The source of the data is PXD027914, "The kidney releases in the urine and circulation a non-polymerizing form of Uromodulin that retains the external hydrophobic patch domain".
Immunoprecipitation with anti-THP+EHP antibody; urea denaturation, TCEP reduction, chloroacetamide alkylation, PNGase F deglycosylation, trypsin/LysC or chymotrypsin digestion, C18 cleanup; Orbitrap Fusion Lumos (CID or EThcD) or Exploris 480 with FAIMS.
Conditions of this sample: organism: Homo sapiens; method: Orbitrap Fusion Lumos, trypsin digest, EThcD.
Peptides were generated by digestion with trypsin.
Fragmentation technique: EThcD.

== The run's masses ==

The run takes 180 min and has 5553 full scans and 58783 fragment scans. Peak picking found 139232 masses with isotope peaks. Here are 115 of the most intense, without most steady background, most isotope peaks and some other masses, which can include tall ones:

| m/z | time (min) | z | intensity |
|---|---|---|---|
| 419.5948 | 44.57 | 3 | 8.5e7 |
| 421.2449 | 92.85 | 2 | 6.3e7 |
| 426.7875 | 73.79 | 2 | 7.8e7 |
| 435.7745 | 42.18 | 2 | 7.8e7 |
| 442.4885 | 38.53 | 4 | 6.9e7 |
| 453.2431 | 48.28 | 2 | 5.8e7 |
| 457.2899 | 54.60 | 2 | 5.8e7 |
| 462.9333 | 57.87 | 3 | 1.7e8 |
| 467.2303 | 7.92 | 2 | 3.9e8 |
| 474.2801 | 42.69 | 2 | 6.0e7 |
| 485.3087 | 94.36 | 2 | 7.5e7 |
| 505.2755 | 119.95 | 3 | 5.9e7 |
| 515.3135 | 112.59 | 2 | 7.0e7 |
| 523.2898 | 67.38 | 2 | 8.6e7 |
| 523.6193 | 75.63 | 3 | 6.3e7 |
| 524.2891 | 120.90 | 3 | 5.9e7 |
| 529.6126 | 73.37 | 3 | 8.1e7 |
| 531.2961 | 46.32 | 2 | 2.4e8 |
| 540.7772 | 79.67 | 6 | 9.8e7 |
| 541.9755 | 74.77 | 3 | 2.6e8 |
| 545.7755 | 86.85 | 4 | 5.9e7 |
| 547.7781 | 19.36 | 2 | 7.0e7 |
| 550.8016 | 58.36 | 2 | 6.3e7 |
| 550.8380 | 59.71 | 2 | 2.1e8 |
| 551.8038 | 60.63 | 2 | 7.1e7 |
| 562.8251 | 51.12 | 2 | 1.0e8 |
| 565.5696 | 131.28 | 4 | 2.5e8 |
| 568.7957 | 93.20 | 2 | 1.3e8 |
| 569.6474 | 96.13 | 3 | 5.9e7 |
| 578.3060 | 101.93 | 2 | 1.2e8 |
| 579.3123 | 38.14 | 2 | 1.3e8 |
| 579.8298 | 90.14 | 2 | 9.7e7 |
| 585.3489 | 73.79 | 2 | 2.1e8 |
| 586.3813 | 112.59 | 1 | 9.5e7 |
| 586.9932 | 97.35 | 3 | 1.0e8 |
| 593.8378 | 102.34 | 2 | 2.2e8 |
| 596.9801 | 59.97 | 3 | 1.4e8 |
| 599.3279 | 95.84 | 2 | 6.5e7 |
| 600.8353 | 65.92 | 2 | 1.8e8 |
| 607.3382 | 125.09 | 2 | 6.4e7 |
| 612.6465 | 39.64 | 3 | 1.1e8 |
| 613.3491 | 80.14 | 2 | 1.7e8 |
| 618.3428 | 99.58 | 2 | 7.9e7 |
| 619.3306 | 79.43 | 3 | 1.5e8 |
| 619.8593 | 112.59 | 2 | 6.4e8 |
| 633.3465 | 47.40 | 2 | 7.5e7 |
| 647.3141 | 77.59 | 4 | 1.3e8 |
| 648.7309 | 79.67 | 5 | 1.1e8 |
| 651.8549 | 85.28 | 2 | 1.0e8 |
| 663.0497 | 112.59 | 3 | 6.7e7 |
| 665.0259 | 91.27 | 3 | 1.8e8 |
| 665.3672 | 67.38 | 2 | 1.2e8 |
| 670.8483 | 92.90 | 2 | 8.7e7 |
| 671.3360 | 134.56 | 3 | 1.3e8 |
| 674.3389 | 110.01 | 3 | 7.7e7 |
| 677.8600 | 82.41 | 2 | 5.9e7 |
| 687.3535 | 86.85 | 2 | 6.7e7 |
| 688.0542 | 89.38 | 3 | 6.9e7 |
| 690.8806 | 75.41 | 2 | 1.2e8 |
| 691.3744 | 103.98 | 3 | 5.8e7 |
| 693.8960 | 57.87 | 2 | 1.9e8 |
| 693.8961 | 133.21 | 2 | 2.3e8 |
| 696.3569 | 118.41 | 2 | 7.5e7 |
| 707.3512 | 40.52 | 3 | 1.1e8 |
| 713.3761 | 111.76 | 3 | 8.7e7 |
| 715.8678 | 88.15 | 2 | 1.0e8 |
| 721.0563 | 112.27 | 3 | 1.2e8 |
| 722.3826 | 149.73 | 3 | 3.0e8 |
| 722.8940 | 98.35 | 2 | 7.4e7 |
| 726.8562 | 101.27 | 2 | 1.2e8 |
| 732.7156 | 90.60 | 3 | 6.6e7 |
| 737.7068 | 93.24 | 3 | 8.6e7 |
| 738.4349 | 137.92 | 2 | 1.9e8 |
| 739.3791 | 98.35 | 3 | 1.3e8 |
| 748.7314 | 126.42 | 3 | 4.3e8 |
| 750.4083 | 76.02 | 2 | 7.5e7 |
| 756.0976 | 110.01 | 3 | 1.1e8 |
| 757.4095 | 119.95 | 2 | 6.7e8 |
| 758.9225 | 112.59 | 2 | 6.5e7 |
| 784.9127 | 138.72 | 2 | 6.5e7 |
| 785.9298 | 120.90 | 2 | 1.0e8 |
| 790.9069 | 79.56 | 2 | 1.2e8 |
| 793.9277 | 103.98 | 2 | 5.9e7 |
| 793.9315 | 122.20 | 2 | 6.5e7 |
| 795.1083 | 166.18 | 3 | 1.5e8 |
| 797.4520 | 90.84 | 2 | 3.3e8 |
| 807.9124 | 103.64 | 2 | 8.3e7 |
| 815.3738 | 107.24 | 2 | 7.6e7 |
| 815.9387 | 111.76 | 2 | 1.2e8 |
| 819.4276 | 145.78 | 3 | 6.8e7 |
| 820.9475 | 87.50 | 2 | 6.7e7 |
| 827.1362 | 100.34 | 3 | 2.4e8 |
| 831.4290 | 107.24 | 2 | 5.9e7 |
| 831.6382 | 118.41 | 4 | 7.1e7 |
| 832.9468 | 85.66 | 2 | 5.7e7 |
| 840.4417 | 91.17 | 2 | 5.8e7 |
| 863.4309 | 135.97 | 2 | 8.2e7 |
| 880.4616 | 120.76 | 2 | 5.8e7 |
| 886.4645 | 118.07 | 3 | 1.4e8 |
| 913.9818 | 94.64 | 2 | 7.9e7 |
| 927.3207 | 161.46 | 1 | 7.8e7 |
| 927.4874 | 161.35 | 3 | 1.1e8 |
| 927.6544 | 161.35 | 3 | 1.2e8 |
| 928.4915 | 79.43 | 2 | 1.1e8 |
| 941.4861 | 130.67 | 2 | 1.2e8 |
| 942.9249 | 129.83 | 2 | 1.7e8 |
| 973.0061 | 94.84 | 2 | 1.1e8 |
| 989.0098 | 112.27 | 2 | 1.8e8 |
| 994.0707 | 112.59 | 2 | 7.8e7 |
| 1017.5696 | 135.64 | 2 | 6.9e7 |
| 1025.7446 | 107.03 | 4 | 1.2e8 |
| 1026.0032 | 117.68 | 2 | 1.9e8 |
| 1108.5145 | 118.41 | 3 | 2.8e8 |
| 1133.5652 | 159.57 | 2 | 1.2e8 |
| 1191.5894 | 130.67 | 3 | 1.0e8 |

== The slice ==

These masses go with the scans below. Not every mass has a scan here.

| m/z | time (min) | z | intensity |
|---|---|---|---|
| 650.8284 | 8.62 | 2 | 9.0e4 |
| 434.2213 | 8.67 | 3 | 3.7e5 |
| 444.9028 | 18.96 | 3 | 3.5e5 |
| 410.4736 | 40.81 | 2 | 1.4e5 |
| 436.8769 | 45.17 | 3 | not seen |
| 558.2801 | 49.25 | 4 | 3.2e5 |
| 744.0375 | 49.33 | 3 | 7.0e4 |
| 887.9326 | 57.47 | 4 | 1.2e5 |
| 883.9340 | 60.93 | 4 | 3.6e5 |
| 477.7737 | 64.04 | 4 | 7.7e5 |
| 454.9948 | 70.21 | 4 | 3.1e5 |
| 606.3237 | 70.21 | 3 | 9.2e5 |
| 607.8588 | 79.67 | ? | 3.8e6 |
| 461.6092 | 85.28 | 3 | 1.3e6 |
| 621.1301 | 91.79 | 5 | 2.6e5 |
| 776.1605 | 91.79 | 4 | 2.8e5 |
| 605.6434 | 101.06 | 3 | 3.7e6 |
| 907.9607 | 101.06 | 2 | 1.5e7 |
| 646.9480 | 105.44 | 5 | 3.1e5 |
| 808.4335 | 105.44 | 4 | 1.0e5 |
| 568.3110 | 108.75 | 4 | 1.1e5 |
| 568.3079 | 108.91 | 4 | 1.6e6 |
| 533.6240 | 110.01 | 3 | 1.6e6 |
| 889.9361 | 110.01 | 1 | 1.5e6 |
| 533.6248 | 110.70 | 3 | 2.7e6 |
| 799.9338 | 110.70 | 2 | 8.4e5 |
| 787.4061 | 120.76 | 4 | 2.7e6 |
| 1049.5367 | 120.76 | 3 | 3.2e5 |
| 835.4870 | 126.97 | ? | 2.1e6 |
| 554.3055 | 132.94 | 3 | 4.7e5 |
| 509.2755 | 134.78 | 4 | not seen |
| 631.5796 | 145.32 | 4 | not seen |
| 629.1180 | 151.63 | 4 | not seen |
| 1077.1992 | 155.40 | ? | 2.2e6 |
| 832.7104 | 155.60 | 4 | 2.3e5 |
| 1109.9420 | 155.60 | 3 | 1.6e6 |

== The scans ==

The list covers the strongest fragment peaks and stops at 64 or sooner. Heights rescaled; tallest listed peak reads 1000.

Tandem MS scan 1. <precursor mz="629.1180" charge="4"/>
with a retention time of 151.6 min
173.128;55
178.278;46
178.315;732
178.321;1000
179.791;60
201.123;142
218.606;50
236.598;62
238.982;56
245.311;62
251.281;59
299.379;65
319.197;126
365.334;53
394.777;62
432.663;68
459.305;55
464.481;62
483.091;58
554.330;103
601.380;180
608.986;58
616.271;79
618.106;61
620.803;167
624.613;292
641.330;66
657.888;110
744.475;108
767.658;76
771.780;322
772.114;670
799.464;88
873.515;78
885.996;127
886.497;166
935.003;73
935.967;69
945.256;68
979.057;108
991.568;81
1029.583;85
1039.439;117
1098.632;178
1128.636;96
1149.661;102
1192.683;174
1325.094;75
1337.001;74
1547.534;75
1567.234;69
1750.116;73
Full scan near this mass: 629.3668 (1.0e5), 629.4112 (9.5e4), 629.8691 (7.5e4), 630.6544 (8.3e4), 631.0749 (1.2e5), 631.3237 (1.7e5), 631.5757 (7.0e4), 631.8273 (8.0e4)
Fragment assignments: y11^2 (601.380), y22^3 (771.780), z4 (459.305), z7 +LAT (744.475), z8 +E (873.515), z12^2 (657.888), z19^2 (991.568), z21^2 +TI (1098.632), z23^3 +VT (799.464), b2 +TV (201.123), c3 +TVT (319.197), c17^2 (885.996), c22^2 (1128.636), c23^2 +K (1192.683), a2 (173.128), parent-H2O^4 (624.613), y22^3 M+1 (772.114), c17^2 M+1 (886.497)
Best hit: TVTTITGVPLAEEALKELATSLKK (confidence 90%)

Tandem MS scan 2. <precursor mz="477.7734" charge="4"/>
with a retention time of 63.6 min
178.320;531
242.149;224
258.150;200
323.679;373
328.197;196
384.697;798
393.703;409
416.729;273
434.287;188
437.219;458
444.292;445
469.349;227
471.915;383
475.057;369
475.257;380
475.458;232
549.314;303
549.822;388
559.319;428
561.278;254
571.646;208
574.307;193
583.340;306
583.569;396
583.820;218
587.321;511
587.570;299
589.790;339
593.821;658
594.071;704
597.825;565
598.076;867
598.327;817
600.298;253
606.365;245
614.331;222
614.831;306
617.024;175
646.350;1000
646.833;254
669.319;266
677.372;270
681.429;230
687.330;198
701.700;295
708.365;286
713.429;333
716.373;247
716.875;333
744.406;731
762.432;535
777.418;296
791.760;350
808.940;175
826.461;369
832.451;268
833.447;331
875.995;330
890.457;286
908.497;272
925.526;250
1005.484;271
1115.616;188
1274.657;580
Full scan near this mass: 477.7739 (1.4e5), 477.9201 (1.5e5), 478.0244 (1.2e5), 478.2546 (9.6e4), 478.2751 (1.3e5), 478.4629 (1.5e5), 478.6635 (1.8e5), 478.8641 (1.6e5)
Fragment assignments: y10^2 (587.321), z7 (744.406), z11^2 (614.831), z15^2 (833.447), c4 (469.349), c6 +DP (681.429), c10^2 (583.340), c14^2 (762.432), c15^2 +Q (826.461), c16^2 +V (875.995), y11-NH3^2 (614.331), y15-H2O^2 (832.451), b15-H2O^2 (808.940)
Best hit: LIKPDPAIYHASLSQVR (confidence 99%)

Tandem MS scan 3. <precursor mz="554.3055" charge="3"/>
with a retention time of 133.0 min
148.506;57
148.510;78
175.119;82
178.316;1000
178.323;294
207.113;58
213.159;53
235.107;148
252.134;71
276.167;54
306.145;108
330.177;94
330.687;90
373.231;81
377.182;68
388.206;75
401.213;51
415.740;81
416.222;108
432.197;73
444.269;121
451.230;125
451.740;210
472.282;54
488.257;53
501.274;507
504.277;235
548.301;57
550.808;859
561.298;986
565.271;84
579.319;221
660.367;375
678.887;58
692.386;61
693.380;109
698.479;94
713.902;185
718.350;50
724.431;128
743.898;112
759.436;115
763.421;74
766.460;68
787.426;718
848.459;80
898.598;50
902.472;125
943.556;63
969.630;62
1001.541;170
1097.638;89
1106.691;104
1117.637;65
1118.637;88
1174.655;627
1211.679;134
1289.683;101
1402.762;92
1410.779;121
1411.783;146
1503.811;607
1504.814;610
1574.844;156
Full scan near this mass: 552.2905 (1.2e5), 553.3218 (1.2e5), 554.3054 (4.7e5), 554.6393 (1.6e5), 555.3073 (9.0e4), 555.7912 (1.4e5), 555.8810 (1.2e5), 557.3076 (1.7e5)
Fragment assignments: y1 +R (175.119), y2 +T (276.167), y4 +DL (504.277), y5 +G (561.298), y6 +V (660.367), y6^2 (330.687), y7 +V (759.436), y8^2 +A (415.740), y9 +I (943.556), y9^2 (472.282), y15^2 (713.902), z3 +LTR (373.231), z4 +D (488.257), z11 (1097.638), z12 +N (1211.679), z15 +AAG (1410.779), z16^2 +Y (787.426), b2 +AY (235.107), b3 +A (306.145), b4 +A (377.182), b8 (718.350), b10 +IA (902.472), b11 +V (1001.541), c2 +AY (252.134), c5 +AAG (451.230), c6 +N (565.271), c9 +AVI (848.459), c12 +AVV (1117.637), c13 +G (1174.655), c14 +D (1289.683), c15 +L (1402.762), c16 +T (1503.811), z15+H (1411.783), z16+H (1574.844), a2 (207.113), parent-H2O^3 (548.301), internal VI (213.159), c12 M+1 (1118.637), c16 M+1 (1504.814)
Best hit: AYAAGNAVIAVVGDLTR (confidence 99%)

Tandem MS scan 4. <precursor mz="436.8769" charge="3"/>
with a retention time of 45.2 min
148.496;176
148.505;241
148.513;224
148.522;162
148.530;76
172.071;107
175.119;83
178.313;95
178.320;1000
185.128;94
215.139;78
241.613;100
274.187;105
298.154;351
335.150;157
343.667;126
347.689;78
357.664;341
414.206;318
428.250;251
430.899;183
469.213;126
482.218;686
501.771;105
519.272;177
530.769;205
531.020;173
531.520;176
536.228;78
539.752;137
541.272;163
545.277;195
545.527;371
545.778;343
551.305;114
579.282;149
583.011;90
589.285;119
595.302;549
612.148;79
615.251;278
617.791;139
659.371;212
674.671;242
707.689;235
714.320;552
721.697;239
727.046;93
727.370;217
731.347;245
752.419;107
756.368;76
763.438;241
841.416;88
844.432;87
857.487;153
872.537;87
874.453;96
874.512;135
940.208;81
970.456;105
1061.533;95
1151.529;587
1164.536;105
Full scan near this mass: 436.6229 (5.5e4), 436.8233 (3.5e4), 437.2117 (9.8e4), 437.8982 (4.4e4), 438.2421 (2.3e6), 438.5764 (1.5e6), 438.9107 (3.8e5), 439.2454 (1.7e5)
Fragment assignments: y1 +R (175.119), y2 +C(cam) (335.150), y3 +F (482.218), y3^2 (241.613), y4 +L (595.302), y4^2 (298.154), y5^2 +V (347.689), z4 (579.282), z6 +YV (841.416), z7 +E (970.456), z9 +HG (1164.536), b5 (615.251), b6 +V (714.320), b6^2 (357.664), b7^2 +L (414.206), c4 (469.213), c6 +YV (731.347), c7 +L (844.432), c9 +FC(cam) (1151.529)
Best hit: QHGEYVLFC(cam)R (confidence 99%)

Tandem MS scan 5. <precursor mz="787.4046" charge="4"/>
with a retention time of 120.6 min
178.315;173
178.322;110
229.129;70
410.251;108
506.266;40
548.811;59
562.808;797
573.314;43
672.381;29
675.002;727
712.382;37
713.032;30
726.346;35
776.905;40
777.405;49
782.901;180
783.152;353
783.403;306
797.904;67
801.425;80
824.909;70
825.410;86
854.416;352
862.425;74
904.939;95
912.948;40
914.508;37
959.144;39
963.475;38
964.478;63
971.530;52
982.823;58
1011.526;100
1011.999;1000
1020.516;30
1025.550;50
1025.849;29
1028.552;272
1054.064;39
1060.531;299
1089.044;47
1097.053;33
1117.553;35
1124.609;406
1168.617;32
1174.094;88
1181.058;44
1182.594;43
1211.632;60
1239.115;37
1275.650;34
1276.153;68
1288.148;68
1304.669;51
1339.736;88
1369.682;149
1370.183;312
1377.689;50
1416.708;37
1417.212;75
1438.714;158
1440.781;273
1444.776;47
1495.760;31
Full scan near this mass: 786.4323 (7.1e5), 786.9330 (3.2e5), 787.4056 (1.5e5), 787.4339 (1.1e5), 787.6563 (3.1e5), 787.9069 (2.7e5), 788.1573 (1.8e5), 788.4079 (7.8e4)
Fragment assignments: y15^2 (797.904), y16^2 +E (862.425), y17^2 +T (912.948), y18^2 +T (963.475), y19^2 +P (1011.999), y19^3 (675.002), y21^2 +GL (1097.053), y26^2 (1377.689), y27^3 +H (964.478), y29^3 +IA (1025.849), z6 (726.346), z16^2 (854.416), z17^2 +T (904.939), z20^2 +LPT (1060.531), z21^2 +G (1089.044), z22^2 +G (1117.553), z23^2 +L (1174.094), z25^2 +VE (1288.148), z26^2 +Y (1369.682), z27^3 +H (959.144), z28^3 +A (982.823), z29^3 +I (1020.516), b10 (1011.526), b10^2 (506.266), b11 +L (1124.609), b11^2 (562.808), b14^2 +PTT (712.382), b15^2 +E (776.905), c4 (410.251), c5 +Y (573.314), c6 +V (672.381), c7 +E (801.425), c8 +L (914.508), c9 +G (971.530), c10 +G (1028.552), c13 +LPT (1339.736), c14 +T (1440.781), c20^2 (1025.550), c21^2 +G (1054.064), c24^2 +IDS (1211.632), c25^2 +E (1276.153), c26^2 +G (1304.669), c27^2 +M (1370.183), c28^2 +H (1438.714), parent-H2O^4 (782.901), parent-NH3^4 (783.152), b15^2 M+1 (777.405), parent-NH3^4 M+1 (783.403)
Best hit: AIAHYVELGGLPTTEPAQLAGIDSEGMHLR (confidence 99%)

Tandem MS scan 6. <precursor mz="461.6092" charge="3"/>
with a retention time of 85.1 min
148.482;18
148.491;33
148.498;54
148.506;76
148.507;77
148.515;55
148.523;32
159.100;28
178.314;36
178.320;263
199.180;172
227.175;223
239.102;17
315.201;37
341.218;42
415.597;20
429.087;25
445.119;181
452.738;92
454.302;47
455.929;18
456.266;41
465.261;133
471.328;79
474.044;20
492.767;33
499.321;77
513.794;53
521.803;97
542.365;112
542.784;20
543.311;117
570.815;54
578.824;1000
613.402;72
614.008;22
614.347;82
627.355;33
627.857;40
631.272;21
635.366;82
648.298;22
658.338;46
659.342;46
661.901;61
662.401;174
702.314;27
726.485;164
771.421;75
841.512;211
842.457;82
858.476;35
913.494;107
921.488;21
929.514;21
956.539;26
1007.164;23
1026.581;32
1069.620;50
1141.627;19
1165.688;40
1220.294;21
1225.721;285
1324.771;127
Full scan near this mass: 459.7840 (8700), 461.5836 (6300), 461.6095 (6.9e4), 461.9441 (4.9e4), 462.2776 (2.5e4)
Fragment assignments: y7 (858.476), y8 +A (929.514), y8^2 (465.261), y9^2 +L (521.803), y10^2 +N (578.824), y11^2 +I (635.366), z1 +R (159.100), z2 +R (315.201), z4 +DL (543.311), z5 +D (658.338), z6 +I (771.421), z7 +A (842.457), z8 +A (913.494), z9 +L (1026.581), z9^2 (513.794), z10^2 +N (570.815), z11^2 +I (627.355), b2 +II (227.175), b3 +N (341.218), b4 +L (454.302), c4 (471.328), c5 +A (542.365), c6 +A (613.402), c7 +I (726.485), c8 +D (841.512), c9 +D (956.539), c10 +L (1069.620), c11 +R (1225.721), z5+H (659.342), z10+H (1141.627), a2 (199.180), parent-NH3^3 (455.929), z11^2 M+1 (627.857)
Best hit: IINLAAIDDLRR (confidence 99%)

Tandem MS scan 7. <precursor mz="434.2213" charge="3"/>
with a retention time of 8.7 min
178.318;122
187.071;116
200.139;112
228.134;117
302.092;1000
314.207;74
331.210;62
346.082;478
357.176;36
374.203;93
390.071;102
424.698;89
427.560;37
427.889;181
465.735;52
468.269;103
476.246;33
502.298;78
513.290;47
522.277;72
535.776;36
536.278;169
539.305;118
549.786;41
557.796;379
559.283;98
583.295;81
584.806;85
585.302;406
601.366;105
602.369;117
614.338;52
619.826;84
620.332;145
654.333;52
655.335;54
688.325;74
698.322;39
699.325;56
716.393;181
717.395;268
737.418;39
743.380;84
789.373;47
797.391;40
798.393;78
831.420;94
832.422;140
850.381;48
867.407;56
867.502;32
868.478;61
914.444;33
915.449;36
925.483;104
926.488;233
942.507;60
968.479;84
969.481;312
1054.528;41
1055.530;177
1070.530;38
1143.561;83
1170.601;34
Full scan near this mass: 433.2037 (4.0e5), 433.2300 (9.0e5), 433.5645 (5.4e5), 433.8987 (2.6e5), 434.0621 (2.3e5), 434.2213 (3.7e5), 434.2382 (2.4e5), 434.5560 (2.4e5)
Fragment assignments: y8^2 (465.735), y9^2 +L (522.277), y10^2 +A (557.796), z4 (513.290), z5 +T (614.338), z6 +E (743.380), z8 +NG (914.444), z10^2 +AL (549.786), b2 +GE (187.071), c6 (559.283), c7 +E (688.325), c8 +T (789.373), c11 +KPE (1143.561), z8+H (915.449)
Best hit: GEALNGETKPER (confidence 99%)

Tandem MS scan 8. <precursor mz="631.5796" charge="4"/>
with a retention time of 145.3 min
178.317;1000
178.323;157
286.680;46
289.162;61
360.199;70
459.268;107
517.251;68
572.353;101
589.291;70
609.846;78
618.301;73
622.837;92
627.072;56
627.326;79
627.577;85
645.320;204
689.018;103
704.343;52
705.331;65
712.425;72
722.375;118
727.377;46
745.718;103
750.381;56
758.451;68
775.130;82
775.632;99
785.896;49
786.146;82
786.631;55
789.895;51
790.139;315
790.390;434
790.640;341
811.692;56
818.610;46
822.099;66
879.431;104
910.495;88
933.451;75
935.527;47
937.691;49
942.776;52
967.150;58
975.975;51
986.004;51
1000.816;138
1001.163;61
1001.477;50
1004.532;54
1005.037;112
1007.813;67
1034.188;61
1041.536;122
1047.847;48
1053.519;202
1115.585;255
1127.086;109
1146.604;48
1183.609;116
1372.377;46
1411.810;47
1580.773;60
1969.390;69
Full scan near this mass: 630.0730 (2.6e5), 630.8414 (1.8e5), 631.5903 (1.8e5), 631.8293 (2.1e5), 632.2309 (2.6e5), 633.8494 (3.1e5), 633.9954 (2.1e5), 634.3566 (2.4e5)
Fragment assignments: y2 +NR (289.162), y3 +A (360.199), y4 +V (459.268), y5 +I (572.353), y5^2 (286.680), y7 +SV (758.451), z14^2 (712.425), z18^2 (910.495), z20^2 +ST (1004.532), z22^2 +HF (1146.604), b17^3 (589.291), b18^3 +S (618.301), b20^3 +VI (689.018), b22^3 +VA (745.718), c4 (517.251), c6 +ST (705.331), c20^2 (1041.536), c23^2 +VAN (1183.609), parent-H2O^4 (627.072), parent-NH3^4 (627.326), parent-NH3^4 M+1 (627.577), z20^2 M+1 (1005.037)
Best hit: SQHFSTHDGSAIVADLVSVIVANR (confidence 90%)

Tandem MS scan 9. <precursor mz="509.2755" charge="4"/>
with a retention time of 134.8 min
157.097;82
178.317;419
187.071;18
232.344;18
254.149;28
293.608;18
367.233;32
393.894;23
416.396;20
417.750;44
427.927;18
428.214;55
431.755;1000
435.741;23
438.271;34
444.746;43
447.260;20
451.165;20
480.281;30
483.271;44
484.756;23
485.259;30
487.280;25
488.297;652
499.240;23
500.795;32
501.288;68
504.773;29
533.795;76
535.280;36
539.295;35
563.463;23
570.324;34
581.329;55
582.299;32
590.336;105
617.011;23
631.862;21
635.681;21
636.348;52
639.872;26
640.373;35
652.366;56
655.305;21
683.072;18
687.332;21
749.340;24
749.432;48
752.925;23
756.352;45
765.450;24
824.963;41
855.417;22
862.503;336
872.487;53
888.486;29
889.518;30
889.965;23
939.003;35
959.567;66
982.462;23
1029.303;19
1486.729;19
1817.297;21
Fragment assignments: y8^2 (417.750), y9^2 +M (483.271), y10^2 +T (533.795), y11^2 +I (590.336), y11^3 (393.894), y12^2 +V (639.872), y16^2 (824.963), z12^2 (631.862), z14^2 +EL (752.925), b2 +DA (187.071), b8 (756.352), b9 +V (855.417), c19^2 (939.003), y11-H2O^2 (581.329), parent-H2O^4 (504.773), y12^2 M+1 (640.373)
Best hit: DAAQGAELVITMLPAAAHVR (confidence 65%); else DAAQGAELVLTMLPAAAHVR (confidence 25%)

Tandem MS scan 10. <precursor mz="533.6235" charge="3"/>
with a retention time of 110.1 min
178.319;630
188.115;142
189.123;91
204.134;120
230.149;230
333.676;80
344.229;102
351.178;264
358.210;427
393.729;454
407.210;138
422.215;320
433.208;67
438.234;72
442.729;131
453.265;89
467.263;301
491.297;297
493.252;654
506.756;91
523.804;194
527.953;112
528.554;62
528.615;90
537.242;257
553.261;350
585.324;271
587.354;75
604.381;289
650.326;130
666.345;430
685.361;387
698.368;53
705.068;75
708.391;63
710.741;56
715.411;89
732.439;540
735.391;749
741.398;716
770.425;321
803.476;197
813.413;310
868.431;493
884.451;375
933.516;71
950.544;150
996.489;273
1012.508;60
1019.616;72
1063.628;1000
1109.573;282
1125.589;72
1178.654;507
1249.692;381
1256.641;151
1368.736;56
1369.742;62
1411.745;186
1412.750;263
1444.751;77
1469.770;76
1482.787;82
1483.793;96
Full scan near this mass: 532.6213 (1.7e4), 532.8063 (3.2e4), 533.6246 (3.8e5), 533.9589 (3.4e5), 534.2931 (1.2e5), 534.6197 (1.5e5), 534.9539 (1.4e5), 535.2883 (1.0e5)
Fragment assignments: y2 +GK (204.134), y4 +AY (438.234), y5 +D (553.261), y6 +I (666.345), y6^2 (333.676), y7 +F (813.413), y7^2 (407.210), y8 +A (884.451), y8^2 (442.729), y9 +Q (1012.508), y9^2 (506.756), y10 +L (1125.589), y12^2 +PF (685.361), z2 +GK (188.115), z3 +Y (351.178), z4 +A (422.215), z5 +D (537.242), z6 +I (650.326), z8 +AF (868.431), z9 +Q (996.489), z10 +L (1109.573), z11 +F (1256.641), z13^2 +KP (741.398), b2 +TK (230.149), b5 +PFL (587.354), b6 +Q (715.411), b6^2 (358.210), b7^2 +A (393.729), b8 +F (933.516), b8^2 (467.263), b9^2 +I (523.804), b12^2 +DAY (698.368), c3 +TKP (344.229), c4 +F (491.297), c5 +L (604.381), c6 +Q (732.439), c7 +A (803.476), c8 +F (950.544), c9 +I (1063.628), c10 +D (1178.654), c11 +A (1249.692), c12 +Y (1412.750), c13 +G (1469.770), c13^2 (735.391), z2+H (189.123), z13+H (1482.787), c12-H (1411.745), parent-NH3^3 (527.953), z13+H M+1 (1483.793)
Best hit: TKPFLQAFIDAYGK (confidence 99%)

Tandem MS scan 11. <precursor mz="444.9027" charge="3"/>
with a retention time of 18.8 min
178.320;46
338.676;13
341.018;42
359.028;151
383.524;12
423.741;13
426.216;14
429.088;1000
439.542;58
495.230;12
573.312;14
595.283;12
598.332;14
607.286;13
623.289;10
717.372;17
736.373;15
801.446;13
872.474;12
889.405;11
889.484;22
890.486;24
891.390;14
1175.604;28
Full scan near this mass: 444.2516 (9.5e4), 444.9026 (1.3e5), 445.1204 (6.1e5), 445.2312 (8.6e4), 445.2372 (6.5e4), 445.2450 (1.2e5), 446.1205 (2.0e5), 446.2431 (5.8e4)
Fragment assignments: z4 (598.332), c5 (495.230), c6 +Q (623.289), c7 +L (736.373), c10 +RPW (1175.604)
Best hit: APDHGQLRPWR (confidence 70%)

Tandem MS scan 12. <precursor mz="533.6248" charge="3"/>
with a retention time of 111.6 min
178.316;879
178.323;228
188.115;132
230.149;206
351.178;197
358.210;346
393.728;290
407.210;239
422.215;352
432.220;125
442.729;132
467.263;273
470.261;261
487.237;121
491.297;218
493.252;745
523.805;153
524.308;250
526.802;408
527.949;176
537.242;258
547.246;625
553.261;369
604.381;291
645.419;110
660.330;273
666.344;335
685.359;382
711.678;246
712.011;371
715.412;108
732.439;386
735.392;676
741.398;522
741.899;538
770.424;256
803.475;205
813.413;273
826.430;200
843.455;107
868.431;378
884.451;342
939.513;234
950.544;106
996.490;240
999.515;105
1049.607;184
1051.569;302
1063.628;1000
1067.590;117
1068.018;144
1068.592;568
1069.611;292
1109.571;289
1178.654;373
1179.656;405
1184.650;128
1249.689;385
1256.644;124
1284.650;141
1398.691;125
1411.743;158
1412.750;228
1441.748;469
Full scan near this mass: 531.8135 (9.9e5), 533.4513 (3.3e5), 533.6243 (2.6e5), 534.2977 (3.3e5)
Same precursor as scan 10. The peaks in common include that scan's z3, z4, z5, z8, z9, z10, z11 and z13^2.
Fragment assignments: y5 (553.261), y6 +I (666.344), y7 +F (813.413), y7^2 (407.210), y8 +A (884.451), y8^2 (442.729), y12^2 (685.359), z2 +GK (188.115), z3 +Y (351.178), z4 +A (422.215), z5 +D (537.242), z8 +AFI (868.431), z9 +Q (996.490), z10 +L (1109.571), z11 +F (1256.644), z13^2 +KP (741.398), b2 +TK (230.149), b6 (715.412), b6^2 (358.210), b7^2 +A (393.728), b8^2 +F (467.263), b9^2 +I (523.805), c4 (491.297), c5 +L (604.381), c6 +Q (732.439), c7 +A (803.475), c8 +F (950.544), c9 +I (1063.628), c10 +D (1178.654), c11 +A (1249.689), c12 +Y (1412.750), c13^2 +G (735.392), c12-H (1411.743), parent-NH3^3 (527.949), z13^2 M+1 (741.899), c10 M+1 (1179.656)
Best hit: TKPFLQAFIDAYGK (confidence 99%)

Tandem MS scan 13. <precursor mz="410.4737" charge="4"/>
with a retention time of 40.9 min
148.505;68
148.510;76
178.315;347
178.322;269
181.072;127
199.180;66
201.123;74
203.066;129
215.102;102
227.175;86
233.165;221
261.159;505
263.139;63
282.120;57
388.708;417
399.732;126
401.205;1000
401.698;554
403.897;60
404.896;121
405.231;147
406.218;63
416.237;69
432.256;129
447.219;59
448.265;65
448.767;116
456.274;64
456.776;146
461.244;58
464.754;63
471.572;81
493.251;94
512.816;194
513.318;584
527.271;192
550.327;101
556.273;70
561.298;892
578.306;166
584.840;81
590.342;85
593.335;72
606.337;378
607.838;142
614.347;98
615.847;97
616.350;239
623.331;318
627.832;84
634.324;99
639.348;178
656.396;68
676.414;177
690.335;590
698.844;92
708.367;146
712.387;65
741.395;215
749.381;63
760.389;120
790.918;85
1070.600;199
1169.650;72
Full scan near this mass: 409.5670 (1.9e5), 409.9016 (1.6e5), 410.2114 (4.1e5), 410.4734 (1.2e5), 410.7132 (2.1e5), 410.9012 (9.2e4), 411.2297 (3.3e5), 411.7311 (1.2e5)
Fragment assignments: y11^3 (471.572), z6 (712.387), z9^2 +FDH (556.273), z10^2 +R (634.324), z11^2 +E (698.844), b2 +LL (227.175), c5 (676.414), c7^2 +DH (464.754), c10^2 +TQP (627.832), c12^2 +QV (741.395), a2 (199.180), parent-NH3^4 (406.218)
Best hit: LLERFDHTQPQVR (confidence 80%)

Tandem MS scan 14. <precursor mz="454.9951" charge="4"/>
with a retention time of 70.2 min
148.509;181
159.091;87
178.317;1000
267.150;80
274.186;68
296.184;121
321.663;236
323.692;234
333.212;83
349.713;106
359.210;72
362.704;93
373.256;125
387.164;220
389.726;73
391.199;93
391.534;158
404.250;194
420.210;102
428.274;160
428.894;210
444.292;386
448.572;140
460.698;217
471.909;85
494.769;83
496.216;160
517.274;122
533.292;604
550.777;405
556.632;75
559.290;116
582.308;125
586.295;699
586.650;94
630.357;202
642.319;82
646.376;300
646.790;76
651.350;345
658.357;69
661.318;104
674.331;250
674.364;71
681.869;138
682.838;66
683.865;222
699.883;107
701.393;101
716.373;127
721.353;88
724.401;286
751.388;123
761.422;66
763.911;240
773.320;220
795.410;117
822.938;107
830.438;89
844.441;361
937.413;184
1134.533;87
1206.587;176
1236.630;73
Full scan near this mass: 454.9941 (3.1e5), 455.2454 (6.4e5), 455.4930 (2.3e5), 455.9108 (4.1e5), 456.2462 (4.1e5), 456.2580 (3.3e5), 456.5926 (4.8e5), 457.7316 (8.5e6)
Fragment assignments: y3 +SVK (333.212), y4 +A (404.250), y5 +E (533.292), y5^2 (267.150), y6 +L (646.376), y6^2 (323.692), y7^2 +A (359.210), y12^2 (658.357), z5 (517.274), z6 +L (630.357), z7 +A (701.393), z8 +E (830.438), z13^2 (699.883), z14^2 +Q (763.911), b9^2 (550.777), b10^2 +A (586.295), b10^3 (391.199), b11^3 +L (428.894), b12^3 +E (471.909), c3 +HHQ (420.210), c8^2 (494.769), c9^2 +E (559.290), c11^2 +AL (651.350), c13^2 +EA (751.388), c15^2 +SV (844.441)
Best hit: HHQVQILDEALEASVK (confidence 99%)

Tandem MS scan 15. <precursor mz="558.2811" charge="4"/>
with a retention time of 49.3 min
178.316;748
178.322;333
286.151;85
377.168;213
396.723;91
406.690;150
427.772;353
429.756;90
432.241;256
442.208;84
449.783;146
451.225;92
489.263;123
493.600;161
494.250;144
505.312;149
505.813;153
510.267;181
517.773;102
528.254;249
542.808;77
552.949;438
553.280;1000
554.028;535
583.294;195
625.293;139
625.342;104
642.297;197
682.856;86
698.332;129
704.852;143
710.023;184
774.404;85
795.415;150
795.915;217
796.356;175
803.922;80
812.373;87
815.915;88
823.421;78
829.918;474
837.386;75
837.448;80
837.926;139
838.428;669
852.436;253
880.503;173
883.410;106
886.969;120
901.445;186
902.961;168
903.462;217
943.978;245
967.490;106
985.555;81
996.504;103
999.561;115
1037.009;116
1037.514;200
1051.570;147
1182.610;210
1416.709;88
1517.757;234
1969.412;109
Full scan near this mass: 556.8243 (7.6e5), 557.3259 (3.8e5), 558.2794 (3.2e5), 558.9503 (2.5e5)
Fragment assignments: y9 (967.490), z7 (823.421), z13^2 (682.856), z15^2 +QP (795.415), z16^2 +N (852.436), z17^2 +T (902.961), b7^2 (377.168), c5 (528.254), c6 +N (642.297), c14^2 (704.852), c16^2 +LH (829.918), c18^2 +LD (943.978), c20^2 +EG (1037.009), parent-NH3^4 (554.028), z15^2 M+1 (795.915), z17^2 M+1 (903.462), c20^2 M+1 (1037.514)
Best hit: SHGQTNQPTLQAAGLHLDEGR (confidence 99%)

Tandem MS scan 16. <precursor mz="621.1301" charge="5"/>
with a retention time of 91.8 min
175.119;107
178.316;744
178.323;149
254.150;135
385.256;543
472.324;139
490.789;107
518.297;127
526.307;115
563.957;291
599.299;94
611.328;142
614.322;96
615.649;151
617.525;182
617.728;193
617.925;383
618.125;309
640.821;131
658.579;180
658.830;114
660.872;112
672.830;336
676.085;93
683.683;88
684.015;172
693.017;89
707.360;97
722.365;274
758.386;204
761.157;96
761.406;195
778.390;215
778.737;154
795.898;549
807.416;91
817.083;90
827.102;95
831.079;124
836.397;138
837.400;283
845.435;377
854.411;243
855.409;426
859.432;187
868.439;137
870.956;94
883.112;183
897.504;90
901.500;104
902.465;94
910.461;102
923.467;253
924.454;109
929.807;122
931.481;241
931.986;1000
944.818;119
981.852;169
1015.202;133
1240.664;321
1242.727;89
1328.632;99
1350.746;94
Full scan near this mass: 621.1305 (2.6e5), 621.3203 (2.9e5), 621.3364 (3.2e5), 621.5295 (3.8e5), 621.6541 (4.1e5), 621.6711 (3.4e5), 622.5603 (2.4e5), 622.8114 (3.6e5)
Fragment assignments: y1 +R (175.119), y4 +ALL (472.324), z14^2 (778.390), z27^3 (929.807), c14^2 (660.872), c18^2 (897.504), c25^3 (859.432), c26^3 +A (883.112), parent-H2O^5 (617.525), parent-NH3^5 (617.728), parent-NH3^5 M+1 (617.925), parent-NH3^5 M+2 (618.125)
Best hit: KLGLPSTANAGGVHNLFVTHGDEDQAALLR (confidence 90%)

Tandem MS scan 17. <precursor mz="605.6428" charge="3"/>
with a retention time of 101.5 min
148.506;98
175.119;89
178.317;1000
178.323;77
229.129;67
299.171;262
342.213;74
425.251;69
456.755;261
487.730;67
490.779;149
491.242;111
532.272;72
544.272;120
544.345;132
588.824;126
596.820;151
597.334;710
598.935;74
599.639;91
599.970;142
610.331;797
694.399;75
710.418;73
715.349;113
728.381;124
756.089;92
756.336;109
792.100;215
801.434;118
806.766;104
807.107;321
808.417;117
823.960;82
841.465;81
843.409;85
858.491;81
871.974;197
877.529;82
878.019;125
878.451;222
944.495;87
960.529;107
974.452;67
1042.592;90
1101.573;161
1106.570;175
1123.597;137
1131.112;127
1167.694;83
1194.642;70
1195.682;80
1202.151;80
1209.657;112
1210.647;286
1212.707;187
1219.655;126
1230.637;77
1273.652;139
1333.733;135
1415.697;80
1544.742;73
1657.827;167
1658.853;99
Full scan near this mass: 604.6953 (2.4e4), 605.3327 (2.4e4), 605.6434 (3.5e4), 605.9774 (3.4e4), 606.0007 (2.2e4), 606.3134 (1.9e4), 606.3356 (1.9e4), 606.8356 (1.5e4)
Fragment assignments: y1 +R (175.119), y4 +DEL (532.272), y9 (974.452), y9^2 (487.730), y10^2 +L (544.272), z6 (715.349), z16^2 (843.409), b7 (728.381), b8 +L (841.465), c8 (858.491), c11 +AGD (1101.573), c14 +QAD (1415.697), c15 +E (1544.742), c16 +L (1657.827), parent-H2O^3 (599.639), parent-NH3^3 (599.970)
Best hit: LLDDTAVLAGDQADELR (confidence 99%)

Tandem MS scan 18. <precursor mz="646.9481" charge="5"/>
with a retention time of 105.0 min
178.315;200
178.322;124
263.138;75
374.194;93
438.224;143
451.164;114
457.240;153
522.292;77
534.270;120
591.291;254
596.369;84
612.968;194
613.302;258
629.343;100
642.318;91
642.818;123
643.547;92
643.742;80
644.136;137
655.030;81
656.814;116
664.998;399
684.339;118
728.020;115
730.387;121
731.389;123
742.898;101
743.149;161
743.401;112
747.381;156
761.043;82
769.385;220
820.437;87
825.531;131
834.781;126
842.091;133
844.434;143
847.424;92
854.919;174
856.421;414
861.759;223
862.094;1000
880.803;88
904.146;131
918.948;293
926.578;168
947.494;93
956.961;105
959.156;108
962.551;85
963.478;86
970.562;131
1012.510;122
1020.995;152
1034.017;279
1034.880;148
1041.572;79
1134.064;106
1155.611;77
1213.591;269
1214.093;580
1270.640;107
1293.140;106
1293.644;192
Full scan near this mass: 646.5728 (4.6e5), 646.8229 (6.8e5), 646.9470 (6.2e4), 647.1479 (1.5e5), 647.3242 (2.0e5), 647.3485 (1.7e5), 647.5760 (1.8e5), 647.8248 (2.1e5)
Fragment assignments: z8 (825.531), z9 +T (926.578), z11^2 +KH (596.369), z24^3 (834.781), z26^3 +AH (904.146), b2 +VY (263.138), c4 (522.292), c6 +AH (730.387), c9 +TPL (1041.572), c10 +N (1155.611), c11 +D (1270.640), c18^2 (963.478), c19^2 +D (1020.995), c21^3 +KH (769.385), c27^3 (959.156)
Best hit: VYLEAHTPLNDDGTPSVVDKHTAVINALLK (confidence 90%)

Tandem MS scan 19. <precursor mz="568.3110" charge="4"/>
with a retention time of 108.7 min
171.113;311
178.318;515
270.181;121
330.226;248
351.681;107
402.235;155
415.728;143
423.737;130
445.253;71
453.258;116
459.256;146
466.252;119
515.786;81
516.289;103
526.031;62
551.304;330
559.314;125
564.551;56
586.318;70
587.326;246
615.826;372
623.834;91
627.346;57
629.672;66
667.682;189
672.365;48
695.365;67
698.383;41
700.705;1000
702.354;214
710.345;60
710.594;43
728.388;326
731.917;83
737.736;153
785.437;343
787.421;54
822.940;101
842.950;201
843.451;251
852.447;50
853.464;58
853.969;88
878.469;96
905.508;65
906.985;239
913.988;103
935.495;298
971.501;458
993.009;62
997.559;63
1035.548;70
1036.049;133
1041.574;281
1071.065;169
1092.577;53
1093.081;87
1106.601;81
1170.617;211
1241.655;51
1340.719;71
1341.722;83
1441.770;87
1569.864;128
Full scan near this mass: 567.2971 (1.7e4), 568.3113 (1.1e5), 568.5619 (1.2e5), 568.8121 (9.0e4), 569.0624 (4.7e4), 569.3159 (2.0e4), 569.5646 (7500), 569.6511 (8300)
Fragment assignments: y8^2 (423.737), y11^2 +AVT (559.314), y12^2 +E (623.834), y20^3 (667.682), y21^3 +V (700.705), z3 +KAK (330.226), z4 +D (445.253), z5 +A (516.289), z6 +A (587.326), z7 +D (702.354), z7^2 (351.681), z8^2 +K (415.728), z9^2 +T (466.252), z10^2 +V (515.786), z11^2 +A (551.304), z12^2 +E (615.826), z13^2 +L (672.365), z15^2 +MV (787.421), z16^2 +A (822.940), z18^2 +AP (906.985), z19^2 +G (935.495), z20^2 +D (993.009), z21^3 +V (695.365), z22^3 +V (728.388), b2 +AV (171.113), b3 +V (270.181), c4 (402.235), c5 +G (459.256), c7 +AP (627.346), c8 +A (698.383), c11 +MVL (1041.574), c12 +E (1170.617), c13 +A (1241.655), c14 +V (1340.719), c15 +T (1441.770), c16 +K (1569.864), c16^2 (785.437), c17^2 +D (842.950), c18^2 +A (878.469), c19^2 +A (913.988), c20^2 +D (971.501), c21^2 +K (1035.548), c22^2 +A (1071.065), y6-NH3 (586.318), c17^2 M+1 (843.451), c21^2 M+1 (1036.049), c14 M+1 (1341.722)
Best hit: AVVDGAPAMVLEAVTKDAADKAK (confidence 90%)

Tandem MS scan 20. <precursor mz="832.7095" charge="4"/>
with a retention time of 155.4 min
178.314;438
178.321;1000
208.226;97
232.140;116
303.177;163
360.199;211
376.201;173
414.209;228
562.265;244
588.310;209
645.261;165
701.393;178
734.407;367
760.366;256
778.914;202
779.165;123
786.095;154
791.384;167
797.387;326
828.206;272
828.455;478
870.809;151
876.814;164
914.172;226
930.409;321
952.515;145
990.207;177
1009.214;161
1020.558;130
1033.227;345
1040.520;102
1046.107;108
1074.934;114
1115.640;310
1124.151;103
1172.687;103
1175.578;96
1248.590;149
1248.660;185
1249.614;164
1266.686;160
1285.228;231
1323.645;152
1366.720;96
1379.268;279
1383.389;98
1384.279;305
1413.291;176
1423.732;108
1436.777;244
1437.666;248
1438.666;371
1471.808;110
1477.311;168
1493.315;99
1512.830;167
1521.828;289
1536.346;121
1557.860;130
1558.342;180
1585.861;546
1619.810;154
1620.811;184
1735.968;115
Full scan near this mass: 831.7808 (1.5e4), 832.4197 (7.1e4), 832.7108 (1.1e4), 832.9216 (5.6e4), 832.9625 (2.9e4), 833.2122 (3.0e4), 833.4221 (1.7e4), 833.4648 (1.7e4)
Fragment assignments: y2 +GR (232.140), y3 +A (303.177), y4 +G (360.199), y6 +DL (588.310), y7 +L (701.393), z24^2 (1115.640), z27^2 +EPL (1285.228), z29^2 +TP (1384.279), z31^2 +EG (1477.311), c3 +VVC(cam) (376.201), c5 +EG (562.265), c7 +TP (760.366), c13 (1423.732), c28^2 (1379.268), c29^2 +D (1436.777), c30^2 +L (1493.315), c31^2 +G (1521.828), c33^2 +AG (1585.861), b26-H2O^2 (1248.660), parent-H2O^4 (828.206), parent-NH3^4 (828.455)
Best hit: VVC(cam)EGTPEPLRPAVVIGPGTGLGVGTLLDLGAGR (confidence 90%)

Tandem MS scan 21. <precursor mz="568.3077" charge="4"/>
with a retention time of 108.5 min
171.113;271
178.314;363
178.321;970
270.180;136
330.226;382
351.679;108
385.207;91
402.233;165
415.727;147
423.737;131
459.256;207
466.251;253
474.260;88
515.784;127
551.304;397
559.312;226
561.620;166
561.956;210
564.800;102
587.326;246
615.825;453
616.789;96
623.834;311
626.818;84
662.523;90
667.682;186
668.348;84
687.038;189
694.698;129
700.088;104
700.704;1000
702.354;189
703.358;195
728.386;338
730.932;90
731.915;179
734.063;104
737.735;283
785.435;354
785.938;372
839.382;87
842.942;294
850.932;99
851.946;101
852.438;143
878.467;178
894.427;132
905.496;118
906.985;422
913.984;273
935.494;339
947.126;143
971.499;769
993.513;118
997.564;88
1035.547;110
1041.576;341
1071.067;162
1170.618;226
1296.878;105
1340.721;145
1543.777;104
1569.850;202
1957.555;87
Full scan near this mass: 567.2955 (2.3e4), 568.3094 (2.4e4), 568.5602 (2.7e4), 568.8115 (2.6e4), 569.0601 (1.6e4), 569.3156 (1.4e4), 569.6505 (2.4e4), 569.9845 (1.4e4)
The same precursor as scan 19 and at about the same time. The peaks in common include scan 19's z8^2, z9^2, z10^2, z11^2, z12^2, z18^2, z19^2 and z22^3.
Fragment assignments: y8^2 (423.737), y9^2 +T (474.260), y11^2 +AV (559.312), y12^2 +E (623.834), y20^3 (667.682), y21^3 +V (700.704), z3 +KAK (330.226), z6 +AAD (587.326), z7 +D (702.354), z7^2 (351.679), z8^2 +K (415.727), z9^2 +T (466.251), z10^2 +V (515.784), z11^2 +A (551.304), z12^2 +E (615.825), z18^2 (906.985), z19^2 +G (935.494), z22^3 +VVD (728.386), b2 +AV (171.113), b3 +V (270.180), b4 +D (385.207), c4 (402.233), c5 +G (459.256), c11 (1041.576), c12 +E (1170.618), c14 +AV (1340.721), c16 +TK (1569.850), c16^2 (785.435), c17^2 +D (842.942), c18^2 +A (878.467), c19^2 +A (913.984), c20^2 +D (971.499), c21^2 +K (1035.547), c22^2 +A (1071.067), z7+H (703.358), c16^2 M+1 (785.938)
Best hit: AVVDGAPAMVLEAVTKDAADKAK (confidence 99%)

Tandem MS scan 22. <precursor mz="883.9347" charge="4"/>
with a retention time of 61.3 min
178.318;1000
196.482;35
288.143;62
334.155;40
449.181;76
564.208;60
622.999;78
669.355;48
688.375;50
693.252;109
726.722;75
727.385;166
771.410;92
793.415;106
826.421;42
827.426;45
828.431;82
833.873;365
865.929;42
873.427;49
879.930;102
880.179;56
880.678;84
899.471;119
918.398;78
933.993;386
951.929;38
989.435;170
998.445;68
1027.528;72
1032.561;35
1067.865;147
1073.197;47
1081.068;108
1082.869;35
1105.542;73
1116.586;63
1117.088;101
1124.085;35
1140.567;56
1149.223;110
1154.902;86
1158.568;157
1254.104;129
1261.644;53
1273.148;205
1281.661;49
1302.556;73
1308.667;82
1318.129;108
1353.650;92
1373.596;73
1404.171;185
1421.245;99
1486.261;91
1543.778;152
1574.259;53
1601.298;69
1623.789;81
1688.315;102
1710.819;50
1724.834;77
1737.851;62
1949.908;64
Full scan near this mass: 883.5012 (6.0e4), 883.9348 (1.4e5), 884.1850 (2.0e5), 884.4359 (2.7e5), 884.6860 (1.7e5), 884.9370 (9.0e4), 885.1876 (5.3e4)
Fragment assignments: y17^2 (933.993), y17^3 (622.999), y19^3 +PV (688.375), z2 +ER (288.143), z6 (727.385), z7 +T (828.431), z8 +A (899.471), z9 +Q (1027.528), z11 +HP (1261.644), z14^2 +QPV (793.415), z20^2 (1081.068), z21^2 +A (1116.586), z24^2 +EPS (1273.148), z25^2 +A (1308.667), z27^2 +KP (1421.245), z31^3 (1105.542), z32^3 +M (1149.223), b16^2 (833.873), c3 +AMN (334.155), c4 +D (449.181), c5 +D (564.208), c6 +E (693.252), c8 +KP (918.398), c9 +A (989.435), c12 +EPS (1302.556), c13 +A (1373.596), c24^2 (1254.104), c25^2 +Q (1318.129), c26^2 +A (1353.650), c27^2 +T (1404.171), c31^2 (1623.789), c31^3 (1082.869), c32^2 +E (1688.315), y7-NH3 (827.426), z21^2 M+1 (1117.088)
Best hit: AMNDDEKPAEPSANPVPPAQPVHPQATQPITER (confidence 99%)

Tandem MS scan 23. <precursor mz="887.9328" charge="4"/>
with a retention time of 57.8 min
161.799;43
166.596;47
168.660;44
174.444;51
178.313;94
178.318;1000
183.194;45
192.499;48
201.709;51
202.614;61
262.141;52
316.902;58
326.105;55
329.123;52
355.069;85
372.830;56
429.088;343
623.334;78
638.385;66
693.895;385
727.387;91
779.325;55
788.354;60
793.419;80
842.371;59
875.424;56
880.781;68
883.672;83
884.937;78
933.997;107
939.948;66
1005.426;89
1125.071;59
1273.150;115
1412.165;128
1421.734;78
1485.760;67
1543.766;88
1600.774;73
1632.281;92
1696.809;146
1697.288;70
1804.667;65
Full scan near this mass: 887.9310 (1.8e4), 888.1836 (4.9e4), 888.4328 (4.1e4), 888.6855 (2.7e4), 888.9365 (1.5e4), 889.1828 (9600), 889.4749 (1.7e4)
Relative to scan 22, this peptide measures about 15.99 Da heavier. Shared peaks include scan 22's y17^2, z6, z14^2 and z24^2. Shifted by that mass, divided by the ion's charge: scan 22's c9 to 1005.426, c27^2 to 1412.165.
Fragment assignments: y17^2 (933.997), z6 (727.387), z14^2 (793.419), z24^2 (1273.150), z28^2 (1485.760), z30^2 +DD (1600.774), c9 (1005.426), c27^2 (1412.165), parent-NH3^4 (883.672)
Best hit: AM(ox)NDDEKPAEPSANPVPPAQPVHPQATQPITER (confidence 60%)

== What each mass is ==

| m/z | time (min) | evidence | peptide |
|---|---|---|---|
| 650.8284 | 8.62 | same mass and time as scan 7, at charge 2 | GEALNGETKPER |
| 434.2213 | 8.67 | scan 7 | GEALNGETKPER |
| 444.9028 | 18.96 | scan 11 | APDHGQLRPWR (uncertain) |
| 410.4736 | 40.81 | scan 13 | LLERFDHTQPQVR (uncertain) |
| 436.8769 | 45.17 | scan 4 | QHGEYVLFC(cam)R |
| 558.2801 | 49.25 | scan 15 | SHGQTNQPTLQAAGLHLDEGR |
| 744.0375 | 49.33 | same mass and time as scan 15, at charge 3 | SHGQTNQPTLQAAGLHLDEGR |
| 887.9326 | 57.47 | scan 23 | AM(ox)NDDEKPAEPSANPVPPAQPVHPQATQPITER (uncertain) |
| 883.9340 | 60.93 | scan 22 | AMNDDEKPAEPSANPVPPAQPVHPQATQPITER |
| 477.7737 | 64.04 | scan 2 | LIKPDPAIYHASLSQVR |
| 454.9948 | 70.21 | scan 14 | HHQVQILDEALEASVK |
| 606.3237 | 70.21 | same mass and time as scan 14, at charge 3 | HHQVQILDEALEASVK |
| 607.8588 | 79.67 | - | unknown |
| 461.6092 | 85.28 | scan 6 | IINLAAIDDLRR |
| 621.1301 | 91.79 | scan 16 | KLGLPSTANAGGVHNLFVTHGDEDQAALLR |
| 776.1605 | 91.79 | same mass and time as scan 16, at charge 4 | KLGLPSTANAGGVHNLFVTHGDEDQAALLR |
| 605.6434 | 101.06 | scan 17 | LLDDTAVLAGDQADELR |
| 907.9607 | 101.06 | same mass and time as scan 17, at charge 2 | LLDDTAVLAGDQADELR |
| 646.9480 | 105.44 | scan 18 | VYLEAHTPLNDDGTPSVVDKHTAVINALLK |
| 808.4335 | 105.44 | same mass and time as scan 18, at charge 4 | VYLEAHTPLNDDGTPSVVDKHTAVINALLK |
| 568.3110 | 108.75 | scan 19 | AVVDGAPAMVLEAVTKDAADKAK |
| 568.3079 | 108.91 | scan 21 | AVVDGAPAMVLEAVTKDAADKAK |
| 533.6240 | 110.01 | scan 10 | TKPFLQAFIDAYGK |
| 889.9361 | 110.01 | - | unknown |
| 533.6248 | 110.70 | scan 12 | TKPFLQAFIDAYGK |
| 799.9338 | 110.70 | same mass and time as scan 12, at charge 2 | TKPFLQAFIDAYGK |
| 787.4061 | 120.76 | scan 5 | AIAHYVELGGLPTTEPAQLAGIDSEGMHLR |
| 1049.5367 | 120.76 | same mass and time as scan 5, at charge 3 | AIAHYVELGGLPTTEPAQLAGIDSEGMHLR |
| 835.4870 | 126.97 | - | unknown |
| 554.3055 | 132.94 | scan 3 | AYAAGNAVIAVVGDLTR |
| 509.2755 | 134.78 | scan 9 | DAAQGAELVITMLPAAAHVR (I or L uncertain) |
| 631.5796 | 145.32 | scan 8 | SQHFSTHDGSAIVADLVSVIVANR |
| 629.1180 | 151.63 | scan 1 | TVTTITGVPLAEEALKELATSLKK |
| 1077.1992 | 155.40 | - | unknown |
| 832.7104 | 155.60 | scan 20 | VVC(cam)EGTPEPLRPAVVIGPGTGLGVGTLLDLGAGR |
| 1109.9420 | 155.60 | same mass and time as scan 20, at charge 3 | VVC(cam)EGTPEPLRPAVVIGPGTGLGVGTLLDLGAGR |